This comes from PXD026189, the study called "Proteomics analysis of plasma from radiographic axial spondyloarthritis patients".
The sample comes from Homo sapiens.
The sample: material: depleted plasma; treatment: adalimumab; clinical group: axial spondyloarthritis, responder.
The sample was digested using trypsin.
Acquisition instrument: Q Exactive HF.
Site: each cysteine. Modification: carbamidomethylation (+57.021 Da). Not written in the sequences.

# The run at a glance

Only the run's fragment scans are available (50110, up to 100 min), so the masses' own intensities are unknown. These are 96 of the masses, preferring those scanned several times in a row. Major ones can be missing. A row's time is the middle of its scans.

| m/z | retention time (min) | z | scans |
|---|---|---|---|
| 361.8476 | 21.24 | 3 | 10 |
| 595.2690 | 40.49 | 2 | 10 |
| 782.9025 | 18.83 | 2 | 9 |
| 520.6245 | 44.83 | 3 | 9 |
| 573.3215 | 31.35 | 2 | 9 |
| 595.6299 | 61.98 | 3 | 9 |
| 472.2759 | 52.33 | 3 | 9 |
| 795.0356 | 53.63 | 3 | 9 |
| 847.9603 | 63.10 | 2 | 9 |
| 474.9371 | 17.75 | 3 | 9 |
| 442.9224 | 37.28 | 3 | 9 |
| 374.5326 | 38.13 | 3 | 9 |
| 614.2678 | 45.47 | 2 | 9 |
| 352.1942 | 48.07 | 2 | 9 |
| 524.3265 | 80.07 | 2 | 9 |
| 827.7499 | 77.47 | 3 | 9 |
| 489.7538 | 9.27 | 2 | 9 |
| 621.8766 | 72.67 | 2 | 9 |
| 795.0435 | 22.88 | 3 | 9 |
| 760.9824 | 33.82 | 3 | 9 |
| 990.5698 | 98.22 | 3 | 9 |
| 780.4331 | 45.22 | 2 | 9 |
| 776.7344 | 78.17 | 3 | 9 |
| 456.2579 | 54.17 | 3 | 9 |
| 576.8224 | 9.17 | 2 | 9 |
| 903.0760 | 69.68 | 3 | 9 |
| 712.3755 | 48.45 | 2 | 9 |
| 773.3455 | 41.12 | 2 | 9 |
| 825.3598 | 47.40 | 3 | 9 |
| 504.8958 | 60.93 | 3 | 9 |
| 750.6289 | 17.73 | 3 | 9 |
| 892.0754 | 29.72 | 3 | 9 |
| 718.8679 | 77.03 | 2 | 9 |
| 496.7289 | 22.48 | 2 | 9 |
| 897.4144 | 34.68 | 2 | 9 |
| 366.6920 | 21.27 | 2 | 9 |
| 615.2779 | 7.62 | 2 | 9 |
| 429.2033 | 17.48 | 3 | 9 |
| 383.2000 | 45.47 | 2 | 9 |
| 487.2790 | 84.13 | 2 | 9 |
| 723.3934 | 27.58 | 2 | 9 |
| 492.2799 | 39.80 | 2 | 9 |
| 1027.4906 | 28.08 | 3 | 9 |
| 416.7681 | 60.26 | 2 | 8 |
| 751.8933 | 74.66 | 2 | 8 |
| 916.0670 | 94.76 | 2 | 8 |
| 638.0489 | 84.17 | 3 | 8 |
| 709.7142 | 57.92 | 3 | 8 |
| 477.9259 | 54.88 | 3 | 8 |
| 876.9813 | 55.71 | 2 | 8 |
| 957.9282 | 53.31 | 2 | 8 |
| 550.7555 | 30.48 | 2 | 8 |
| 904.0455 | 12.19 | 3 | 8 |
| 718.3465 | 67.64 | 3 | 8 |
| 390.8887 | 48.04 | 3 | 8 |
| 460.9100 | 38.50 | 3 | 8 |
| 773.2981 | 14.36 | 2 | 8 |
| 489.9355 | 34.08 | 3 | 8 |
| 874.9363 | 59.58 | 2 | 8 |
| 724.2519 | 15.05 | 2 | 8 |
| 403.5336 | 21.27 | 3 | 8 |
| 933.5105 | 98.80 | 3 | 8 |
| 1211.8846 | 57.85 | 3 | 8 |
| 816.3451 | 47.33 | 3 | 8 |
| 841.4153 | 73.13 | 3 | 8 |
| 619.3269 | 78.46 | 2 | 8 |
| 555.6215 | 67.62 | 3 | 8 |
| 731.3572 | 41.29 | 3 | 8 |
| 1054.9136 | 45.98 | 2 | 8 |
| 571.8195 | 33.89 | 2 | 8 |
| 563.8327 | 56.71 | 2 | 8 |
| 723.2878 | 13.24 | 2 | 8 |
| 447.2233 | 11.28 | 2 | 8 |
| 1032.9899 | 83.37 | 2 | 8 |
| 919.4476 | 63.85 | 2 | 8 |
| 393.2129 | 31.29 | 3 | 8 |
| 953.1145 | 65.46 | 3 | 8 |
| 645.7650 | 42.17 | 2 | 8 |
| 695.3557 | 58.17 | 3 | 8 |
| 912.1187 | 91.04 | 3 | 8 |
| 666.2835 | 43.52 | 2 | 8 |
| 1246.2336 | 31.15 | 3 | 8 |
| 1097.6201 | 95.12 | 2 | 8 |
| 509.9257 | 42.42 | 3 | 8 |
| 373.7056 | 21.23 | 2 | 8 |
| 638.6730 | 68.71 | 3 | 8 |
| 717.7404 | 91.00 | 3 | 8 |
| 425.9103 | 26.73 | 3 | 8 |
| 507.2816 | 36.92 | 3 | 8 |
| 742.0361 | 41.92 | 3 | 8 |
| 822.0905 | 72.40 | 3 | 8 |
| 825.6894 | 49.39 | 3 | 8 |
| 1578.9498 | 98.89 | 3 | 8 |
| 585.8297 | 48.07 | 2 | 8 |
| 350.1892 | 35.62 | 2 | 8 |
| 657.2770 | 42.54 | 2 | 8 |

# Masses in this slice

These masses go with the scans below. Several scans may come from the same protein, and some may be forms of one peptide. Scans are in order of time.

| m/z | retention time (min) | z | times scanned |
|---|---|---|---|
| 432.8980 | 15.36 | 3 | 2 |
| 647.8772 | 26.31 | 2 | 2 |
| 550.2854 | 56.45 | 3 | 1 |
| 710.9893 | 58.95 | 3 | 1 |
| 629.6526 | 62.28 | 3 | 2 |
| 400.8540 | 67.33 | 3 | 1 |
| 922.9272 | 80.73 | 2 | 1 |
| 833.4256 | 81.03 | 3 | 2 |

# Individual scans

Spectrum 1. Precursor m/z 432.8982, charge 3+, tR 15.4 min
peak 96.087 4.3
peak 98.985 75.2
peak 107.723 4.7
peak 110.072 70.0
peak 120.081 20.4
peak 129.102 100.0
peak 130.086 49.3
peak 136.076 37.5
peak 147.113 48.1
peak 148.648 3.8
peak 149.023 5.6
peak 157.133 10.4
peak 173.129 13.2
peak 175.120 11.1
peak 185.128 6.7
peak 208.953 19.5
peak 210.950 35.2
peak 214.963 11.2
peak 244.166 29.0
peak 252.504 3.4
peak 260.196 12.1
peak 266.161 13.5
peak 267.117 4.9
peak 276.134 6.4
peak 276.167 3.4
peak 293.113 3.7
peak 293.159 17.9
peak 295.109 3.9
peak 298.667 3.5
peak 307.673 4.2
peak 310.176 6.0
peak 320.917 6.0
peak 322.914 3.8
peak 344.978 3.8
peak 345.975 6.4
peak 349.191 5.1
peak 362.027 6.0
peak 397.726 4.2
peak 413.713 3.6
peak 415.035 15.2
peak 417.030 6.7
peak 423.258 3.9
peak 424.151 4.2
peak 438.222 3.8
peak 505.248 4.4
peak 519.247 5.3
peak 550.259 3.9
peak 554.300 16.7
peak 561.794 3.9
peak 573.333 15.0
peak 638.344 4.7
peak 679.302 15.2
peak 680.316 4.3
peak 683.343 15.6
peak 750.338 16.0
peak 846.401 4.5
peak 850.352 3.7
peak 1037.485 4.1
Annotation: H immonium at 110.07, y1-H2O at 129.10, y1-NH3 at 130.09, Y immonium at 136.08, y1 at 147.11, y2 at 260.20, b2 at 266.16, b5-H2O 2+ at 298.67, b5 2+ at 307.67, y3 at 423.26, int YEM at 424.15, b8 2+ at 519.25, y4 at 554.30, y5 at 683.34, y6 at 846.40, b8 at 1037.49
Putative IDs:
* HKGKYEMYLK, 99%

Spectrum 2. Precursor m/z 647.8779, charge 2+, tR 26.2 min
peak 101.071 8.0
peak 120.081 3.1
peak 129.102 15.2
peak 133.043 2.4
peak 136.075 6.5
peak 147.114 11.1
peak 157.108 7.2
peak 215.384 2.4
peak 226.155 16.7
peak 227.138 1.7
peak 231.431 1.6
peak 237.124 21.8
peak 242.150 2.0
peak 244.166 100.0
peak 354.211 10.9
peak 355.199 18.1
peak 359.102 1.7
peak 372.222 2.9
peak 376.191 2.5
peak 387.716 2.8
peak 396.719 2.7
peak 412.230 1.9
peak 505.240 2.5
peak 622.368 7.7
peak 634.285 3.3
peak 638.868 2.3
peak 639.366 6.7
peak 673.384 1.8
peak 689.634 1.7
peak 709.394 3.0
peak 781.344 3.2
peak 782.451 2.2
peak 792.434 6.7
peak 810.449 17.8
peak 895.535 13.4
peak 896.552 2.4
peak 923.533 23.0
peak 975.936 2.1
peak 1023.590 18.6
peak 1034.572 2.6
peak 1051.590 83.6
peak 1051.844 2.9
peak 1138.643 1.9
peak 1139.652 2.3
Annotation: Q immonium at 101.07, y1-H2O at 129.10, y1 at 147.11, y2-H2O at 226.16, y2-NH3 at 227.14, int IQ at 242.15, y2 at 244.17, y3-H2O at 354.21, b7 2+ at 355.20, y3 at 372.22, b8-H2O 2+ at 396.72, b4 at 412.23, b6 at 622.37, parent-H2O 2+ at 638.87, parent-NH3 2+ at 639.37, y6 at 673.38, b7 at 709.39, a8 at 782.45, b8-H2O at 792.43, b8 at 810.45, a9 at 895.54, b9 at 923.53, y10-H2O at 1023.59, b10-NH3 at 1034.57, b10 at 1051.59, y11 at 1138.64, y11 iso1 at 1139.65
Putative IDs:
* RPASPISTIQPK, 99%

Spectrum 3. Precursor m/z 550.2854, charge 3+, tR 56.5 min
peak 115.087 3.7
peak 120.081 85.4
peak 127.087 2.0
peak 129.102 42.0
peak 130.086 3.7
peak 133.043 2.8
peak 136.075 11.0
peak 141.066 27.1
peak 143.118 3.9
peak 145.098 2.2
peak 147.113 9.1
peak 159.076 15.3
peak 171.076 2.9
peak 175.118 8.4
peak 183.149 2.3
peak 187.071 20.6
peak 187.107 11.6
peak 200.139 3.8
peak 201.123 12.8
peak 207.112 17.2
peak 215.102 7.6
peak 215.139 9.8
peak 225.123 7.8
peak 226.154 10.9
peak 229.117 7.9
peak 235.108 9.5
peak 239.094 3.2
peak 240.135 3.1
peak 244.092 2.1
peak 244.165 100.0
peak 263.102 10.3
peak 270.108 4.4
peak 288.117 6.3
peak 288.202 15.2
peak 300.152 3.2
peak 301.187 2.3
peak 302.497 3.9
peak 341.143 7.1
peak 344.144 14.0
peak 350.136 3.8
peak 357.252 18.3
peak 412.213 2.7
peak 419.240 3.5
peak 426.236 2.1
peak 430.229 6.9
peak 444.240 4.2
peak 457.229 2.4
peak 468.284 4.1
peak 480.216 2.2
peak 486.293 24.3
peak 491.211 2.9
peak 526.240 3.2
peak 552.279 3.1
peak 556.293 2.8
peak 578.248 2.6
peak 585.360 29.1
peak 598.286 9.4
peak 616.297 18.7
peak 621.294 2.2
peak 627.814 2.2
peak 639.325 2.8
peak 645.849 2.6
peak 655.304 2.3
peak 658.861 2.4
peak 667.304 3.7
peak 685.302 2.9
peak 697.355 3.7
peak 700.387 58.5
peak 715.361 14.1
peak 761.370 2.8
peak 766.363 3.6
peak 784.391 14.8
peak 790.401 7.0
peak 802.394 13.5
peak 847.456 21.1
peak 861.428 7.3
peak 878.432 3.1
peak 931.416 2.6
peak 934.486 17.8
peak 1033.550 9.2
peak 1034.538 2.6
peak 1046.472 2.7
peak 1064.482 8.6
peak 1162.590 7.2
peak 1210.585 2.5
Annotation: F immonium at 120.08, y1-H2O at 129.10, y1-NH3 at 130.09, y1 at 147.11, a2 at 159.08, b2 at 187.07, int VS at 187.11, int AK at 200.14, int EV-CO at 201.12, int SF-CO at 207.11, int DV at 215.10, y2-H2O at 226.15, int EV at 229.12, int SF at 235.11, y2 at 244.17, int FD at 263.10, b3-H2O at 270.11, b3 at 288.12, int TAK at 301.19, b4-H2O at 341.14, int DVE at 344.14, int SFD at 350.14, y3 at 357.25, int TAKE at 430.23, int DVEL at 457.23, y4-H2O at 468.28, y4 at 486.29, int FDVE at 491.21, y5 at 585.36, b6-H2O at 598.29, b6 at 616.30, y11 2+ at 645.85, b7-H2O at 697.36, y6 at 700.39, b7 at 715.36, b8-H2O at 784.39, b8 at 802.39, y7 at 847.46, y8 at 934.49, y9 at 1033.55, b10-H2O at 1046.47, b10 at 1064.48, y10 at 1162.59
Putative IDs:
* ADTAKEVSFDVELPK, 99%

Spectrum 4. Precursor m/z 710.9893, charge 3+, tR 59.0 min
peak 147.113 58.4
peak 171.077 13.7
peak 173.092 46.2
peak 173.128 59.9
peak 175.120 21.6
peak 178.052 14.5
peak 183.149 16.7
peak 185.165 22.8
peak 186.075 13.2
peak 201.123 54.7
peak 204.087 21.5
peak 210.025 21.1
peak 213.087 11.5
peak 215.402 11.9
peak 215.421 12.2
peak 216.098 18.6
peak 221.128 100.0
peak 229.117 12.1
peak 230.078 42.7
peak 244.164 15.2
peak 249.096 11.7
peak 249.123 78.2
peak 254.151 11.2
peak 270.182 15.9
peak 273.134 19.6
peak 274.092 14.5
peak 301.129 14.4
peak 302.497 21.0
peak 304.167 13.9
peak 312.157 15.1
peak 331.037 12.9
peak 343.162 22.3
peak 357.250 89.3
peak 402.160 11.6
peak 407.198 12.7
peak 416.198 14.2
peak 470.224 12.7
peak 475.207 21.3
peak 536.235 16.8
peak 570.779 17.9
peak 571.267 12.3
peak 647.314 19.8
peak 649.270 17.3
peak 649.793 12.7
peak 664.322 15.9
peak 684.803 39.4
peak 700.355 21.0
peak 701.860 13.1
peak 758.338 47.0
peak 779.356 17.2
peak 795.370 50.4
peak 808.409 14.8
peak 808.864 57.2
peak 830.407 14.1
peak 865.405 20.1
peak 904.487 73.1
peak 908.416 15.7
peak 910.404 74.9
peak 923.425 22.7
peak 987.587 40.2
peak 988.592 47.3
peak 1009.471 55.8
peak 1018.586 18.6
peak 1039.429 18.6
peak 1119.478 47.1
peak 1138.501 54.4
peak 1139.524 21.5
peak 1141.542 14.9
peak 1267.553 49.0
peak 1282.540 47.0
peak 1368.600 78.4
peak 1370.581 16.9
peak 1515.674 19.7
Annotation: y1 at 147.11, b2 at 173.09, int NDL at 343.16, b4 at 402.16, y3 at 407.20, y4 at 536.24, y5-NH3 at 647.31, y5 at 664.32, y11 2+ at 684.80, y12 2+ at 758.34, y6 at 795.37, y13 2+ at 808.86, y14 2+ at 865.41, y7 at 910.40, y8 at 1009.47, y9 at 1138.50, y10 at 1267.55, y11 at 1368.60, y12 at 1515.67
Putative IDs:
* ATNDLTFTEEVDMKEMEK, 99%

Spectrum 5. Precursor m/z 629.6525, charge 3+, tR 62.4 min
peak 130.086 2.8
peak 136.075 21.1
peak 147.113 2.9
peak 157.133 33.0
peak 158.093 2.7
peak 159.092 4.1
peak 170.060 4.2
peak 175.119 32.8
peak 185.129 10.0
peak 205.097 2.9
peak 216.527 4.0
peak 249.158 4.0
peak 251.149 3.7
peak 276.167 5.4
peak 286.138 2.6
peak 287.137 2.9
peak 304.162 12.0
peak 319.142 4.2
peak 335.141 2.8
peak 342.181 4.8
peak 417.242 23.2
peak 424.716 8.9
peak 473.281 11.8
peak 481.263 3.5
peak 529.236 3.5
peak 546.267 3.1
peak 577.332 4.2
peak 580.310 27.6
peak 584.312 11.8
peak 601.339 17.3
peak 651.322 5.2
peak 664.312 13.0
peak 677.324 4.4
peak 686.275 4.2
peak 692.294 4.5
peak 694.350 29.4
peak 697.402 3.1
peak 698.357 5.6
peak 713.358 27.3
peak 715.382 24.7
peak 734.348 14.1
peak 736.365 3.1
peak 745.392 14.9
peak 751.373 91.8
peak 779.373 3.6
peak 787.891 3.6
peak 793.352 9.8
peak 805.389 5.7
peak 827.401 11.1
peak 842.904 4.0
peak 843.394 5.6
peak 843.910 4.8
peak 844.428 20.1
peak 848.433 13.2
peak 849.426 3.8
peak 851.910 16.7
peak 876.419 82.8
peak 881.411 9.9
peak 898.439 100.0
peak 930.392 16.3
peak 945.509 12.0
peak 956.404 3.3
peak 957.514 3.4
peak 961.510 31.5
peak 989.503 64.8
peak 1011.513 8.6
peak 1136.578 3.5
Annotation: Y immonium at 136.08, a2 at 157.13, y1-NH3 at 158.09, y1 at 175.12, b2 at 185.13, int FG at 205.10, y2-NH3 at 287.14, y2 at 304.16, int FGN at 319.14, y3 at 417.24, int QERD at 529.24, y4 at 580.31, y5-NH3 at 677.32, y5 at 694.35, b6 at 713.36, y6-NH3 at 734.35, y6 at 751.37, y12-NH3 2+ at 779.37, y12 2+ at 787.89, y13-H2O 2+ at 842.90, y13-NH3 2+ at 843.39, y13 2+ at 851.91, b7 at 876.42, y7-NH3 at 881.41, y7 at 898.44, a8 at 961.51, b8 at 989.50, y8 at 1011.51, b9 at 1136.58
Putative IDs:
* ALQERDYIFGNYIER, 99%

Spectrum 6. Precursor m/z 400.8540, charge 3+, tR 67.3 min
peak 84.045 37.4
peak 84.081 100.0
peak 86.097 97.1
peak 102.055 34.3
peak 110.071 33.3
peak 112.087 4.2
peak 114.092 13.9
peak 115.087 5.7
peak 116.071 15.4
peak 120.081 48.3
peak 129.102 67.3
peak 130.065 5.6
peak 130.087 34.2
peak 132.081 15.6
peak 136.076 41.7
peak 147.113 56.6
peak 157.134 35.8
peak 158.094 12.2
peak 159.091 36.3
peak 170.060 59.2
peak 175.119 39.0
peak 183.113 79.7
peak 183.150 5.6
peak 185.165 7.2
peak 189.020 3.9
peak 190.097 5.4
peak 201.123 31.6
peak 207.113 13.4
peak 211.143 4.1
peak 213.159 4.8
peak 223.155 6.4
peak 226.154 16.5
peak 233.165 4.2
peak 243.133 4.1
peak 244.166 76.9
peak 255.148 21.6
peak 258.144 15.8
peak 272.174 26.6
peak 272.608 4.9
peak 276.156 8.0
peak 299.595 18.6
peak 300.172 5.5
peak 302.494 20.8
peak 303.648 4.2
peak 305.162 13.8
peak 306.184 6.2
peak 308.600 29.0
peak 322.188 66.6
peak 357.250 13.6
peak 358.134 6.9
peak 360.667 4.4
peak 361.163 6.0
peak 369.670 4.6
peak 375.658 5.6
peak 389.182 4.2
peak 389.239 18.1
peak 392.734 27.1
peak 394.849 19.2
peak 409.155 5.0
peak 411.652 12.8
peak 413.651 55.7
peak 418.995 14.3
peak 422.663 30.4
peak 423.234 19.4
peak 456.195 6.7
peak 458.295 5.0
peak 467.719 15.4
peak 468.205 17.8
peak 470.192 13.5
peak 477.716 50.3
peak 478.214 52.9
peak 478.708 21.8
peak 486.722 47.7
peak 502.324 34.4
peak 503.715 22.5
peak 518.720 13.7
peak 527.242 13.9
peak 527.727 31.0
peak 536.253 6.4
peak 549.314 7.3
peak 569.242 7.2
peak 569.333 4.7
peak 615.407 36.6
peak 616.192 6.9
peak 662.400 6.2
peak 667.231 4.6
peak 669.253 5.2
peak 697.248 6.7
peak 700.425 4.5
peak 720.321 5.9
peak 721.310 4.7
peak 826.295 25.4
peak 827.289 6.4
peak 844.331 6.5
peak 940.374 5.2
Compared with scan 3, this peptide measures about 448.29 Da lighter. Recurring here: that scan's y1, y2 and y3. Moved by the same mass: scan 3's b10 to 616.19 (b5 here).
Annotation: E-H2O immonium at 84.05, K-NH3 immonium at 84.08, L/I immonium at 86.10, a1 at 102.06, F immonium at 120.08, y1-H2O at 129.10, y1-NH3 at 130.09, y1 at 147.11, a2 at 201.12, y2-H2O at 226.15, y2 at 244.17, y3 at 357.25, y6-H2O 2+ at 360.67, y6 2+ at 369.67, parent-H2O 3+ at 394.85, y8-H2O 2+ at 477.72, y8-H2O 2+ iso1 at 478.21, y8 2+ at 486.72, y9 2+ at 536.25, b5 at 616.19, b6-H2O at 697.25, y6-H2O at 720.32, y6-NH3 at 721.31, b7-H2O at 826.30
Putative IDs:
* EVSFDVELPK, carrying a calcium ion in place of two protons (+37.947 Da) at an undetermined site, 90%

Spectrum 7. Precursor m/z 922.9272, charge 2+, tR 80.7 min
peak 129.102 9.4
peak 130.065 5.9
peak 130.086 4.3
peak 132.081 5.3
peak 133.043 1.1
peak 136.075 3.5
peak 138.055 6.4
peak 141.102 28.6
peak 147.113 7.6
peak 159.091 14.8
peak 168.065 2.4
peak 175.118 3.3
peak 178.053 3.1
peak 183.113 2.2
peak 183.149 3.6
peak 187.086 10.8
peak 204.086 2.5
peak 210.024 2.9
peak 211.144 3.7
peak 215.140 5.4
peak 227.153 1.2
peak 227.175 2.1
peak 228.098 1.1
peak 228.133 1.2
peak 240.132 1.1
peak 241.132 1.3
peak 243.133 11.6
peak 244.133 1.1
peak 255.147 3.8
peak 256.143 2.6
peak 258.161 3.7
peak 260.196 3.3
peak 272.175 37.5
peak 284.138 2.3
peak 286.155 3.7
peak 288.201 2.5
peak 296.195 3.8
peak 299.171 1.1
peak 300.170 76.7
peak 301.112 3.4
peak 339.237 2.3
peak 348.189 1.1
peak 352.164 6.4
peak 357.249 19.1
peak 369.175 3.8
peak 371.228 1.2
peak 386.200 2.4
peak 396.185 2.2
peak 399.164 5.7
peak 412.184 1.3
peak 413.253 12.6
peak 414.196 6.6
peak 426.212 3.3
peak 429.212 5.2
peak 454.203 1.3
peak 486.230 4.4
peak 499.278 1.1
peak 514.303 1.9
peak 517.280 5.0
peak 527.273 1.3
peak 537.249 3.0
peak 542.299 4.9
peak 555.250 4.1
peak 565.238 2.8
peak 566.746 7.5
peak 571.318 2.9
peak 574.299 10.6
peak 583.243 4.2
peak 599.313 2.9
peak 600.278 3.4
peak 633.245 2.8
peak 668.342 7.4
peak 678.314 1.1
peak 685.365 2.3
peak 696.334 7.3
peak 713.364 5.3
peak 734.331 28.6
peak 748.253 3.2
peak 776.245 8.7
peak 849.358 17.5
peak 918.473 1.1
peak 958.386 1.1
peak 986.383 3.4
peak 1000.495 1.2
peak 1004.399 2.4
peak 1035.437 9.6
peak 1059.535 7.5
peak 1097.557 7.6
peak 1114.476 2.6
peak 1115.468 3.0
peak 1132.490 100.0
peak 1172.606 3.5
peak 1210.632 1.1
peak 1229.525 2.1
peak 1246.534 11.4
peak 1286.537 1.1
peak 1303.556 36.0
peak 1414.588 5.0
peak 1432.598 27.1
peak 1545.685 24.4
Annotation: y1-H2O at 129.10, y1-NH3 at 130.09, C(cam) immonium at 133.04, y1 at 147.11, W immonium at 159.09, int PL-CO at 183.15, int PL at 211.14, int LE-CO at 215.14, int LE at 243.13, int PW-CO at 256.14, y2 at 260.20, a2 at 272.18, int PW at 284.14, b2 at 300.17, int EGN at 301.11, y3-H2O at 339.24, y3 at 357.25, int PWD at 399.16, b3 at 413.25, int LEGN at 414.20, int WLE at 429.21, int WLEG at 486.23, a4 at 514.30, y4 at 517.28, b4 at 542.30, y9 2+ at 566.75, y5 at 574.30, b5 at 599.31, a6 at 685.37, b6-NH3 at 696.33, b6 at 713.36, y6 at 734.33, int PWDCGC at 776.25, y7 at 849.36, y8 at 1035.44, y9-H2O at 1114.48, y9-NH3 at 1115.47, y9 at 1132.49, y10 at 1246.53, y11-NH3 at 1286.54, y11 at 1303.56, y12-H2O at 1414.59, y12 at 1432.60, y13 at 1545.69
Putative IDs:
* LWLEGNPWDCGCPLK, 99%

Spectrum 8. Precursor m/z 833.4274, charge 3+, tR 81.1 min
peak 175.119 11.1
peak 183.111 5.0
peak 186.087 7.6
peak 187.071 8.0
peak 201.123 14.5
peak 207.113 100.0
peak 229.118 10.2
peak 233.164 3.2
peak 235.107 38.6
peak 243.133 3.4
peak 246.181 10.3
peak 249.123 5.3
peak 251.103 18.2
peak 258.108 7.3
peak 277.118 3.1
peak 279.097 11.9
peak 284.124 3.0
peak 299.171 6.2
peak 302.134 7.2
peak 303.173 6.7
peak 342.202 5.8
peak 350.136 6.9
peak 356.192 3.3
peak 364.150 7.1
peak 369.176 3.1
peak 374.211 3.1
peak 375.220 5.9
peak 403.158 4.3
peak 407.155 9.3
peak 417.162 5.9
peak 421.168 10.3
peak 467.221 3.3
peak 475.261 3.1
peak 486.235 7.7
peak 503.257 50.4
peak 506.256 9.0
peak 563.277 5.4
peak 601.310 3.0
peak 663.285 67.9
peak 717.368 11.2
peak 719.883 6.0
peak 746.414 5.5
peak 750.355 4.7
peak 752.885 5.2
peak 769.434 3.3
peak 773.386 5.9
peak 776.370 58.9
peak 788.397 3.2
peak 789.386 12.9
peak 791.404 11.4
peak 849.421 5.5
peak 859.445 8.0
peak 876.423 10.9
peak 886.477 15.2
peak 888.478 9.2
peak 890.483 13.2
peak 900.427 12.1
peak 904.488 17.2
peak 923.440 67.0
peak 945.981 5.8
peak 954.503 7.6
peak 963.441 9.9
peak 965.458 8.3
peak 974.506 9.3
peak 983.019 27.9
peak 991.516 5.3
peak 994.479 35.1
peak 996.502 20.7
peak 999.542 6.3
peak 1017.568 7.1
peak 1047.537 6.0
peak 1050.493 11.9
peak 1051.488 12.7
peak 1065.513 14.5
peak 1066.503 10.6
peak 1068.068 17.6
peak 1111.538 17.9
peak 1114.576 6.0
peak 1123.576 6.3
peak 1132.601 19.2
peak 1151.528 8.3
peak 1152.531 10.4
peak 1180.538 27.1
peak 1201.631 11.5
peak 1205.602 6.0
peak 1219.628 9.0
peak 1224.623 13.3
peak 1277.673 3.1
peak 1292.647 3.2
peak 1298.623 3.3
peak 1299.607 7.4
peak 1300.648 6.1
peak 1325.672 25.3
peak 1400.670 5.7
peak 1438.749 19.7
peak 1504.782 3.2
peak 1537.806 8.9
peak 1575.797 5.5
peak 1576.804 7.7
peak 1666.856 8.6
Annotation: a2 at 207.11, b2 at 235.11, y2 at 246.18, int LGQ at 299.17, int LEV at 342.20, int NQL at 356.19, b3 at 364.15, y3 at 375.22, b4-H2O at 403.16, b4 at 421.17, int TLDH at 467.22, y12 2+ at 719.88, y7 at 859.45, y15 2+ at 890.48, y16-NH3 2+ at 945.98, y16 2+ at 954.50, y17-NH3 2+ at 974.51, y17 2+ at 983.02, y8 at 996.50, y19 2+ at 1068.07, y9 at 1111.54, y20-H2O 2+ at 1123.58, y20 2+ at 1132.60, y10 at 1224.62, y11 at 1325.67, y12 at 1438.75, y13 at 1537.81, y14 at 1666.86
Putative IDs:
* SFEGLGQLEVLTLDHNQLQ[+0.9840]EVK, 40%
* SFEGLGQLEVLTLDHNQ[+0.9840]LQEVK, 35%
* SFEGLGQLEVLTLDHN[+0.9840]QLQEVK, 20%
Positional isomers that this scan does not fully resolve.

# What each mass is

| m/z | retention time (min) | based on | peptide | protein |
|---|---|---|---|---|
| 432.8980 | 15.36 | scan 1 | HKGKYEMYLK | ITIH3 |
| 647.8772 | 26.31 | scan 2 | RPASPISTIQPK | C8G |
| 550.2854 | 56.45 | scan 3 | ADTAKEVSFDVELPK | ITIH3 |
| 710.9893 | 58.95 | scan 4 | ATNDLTFTEEVDMKEMEK | ITIH3 |
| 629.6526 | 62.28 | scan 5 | ALQERDYIFGNYIER | ITIH3 |
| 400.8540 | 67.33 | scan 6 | EVSFDVELPK with a calcium ion in place of two protons (+37.947 Da); the site is not settled | ITIH3 |
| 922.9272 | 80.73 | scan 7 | LWLEGNPWDCGCPLK | IGFALS |
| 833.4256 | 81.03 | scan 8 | SFEGLGQLEVLTLDHNQLQ[+0.9840]EVK (site uncertain) | IGFALS |

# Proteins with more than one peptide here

- Scans 1, 3, 4, 5 and 6: 5 peptides of Inter-alpha-trypsin inhibitor heavy chain H3 (ITIH3, Q06033). These scans cover residues 71-85, 163-172 and 524-556 of its 890 residues.
- Scans 7 and 8: 2 peptides of Insulin-like growth factor-binding protein complex acid labile subunit (IGFALS, P35858). These scans cover residues 333-354 and 531-545 of its 605 residues.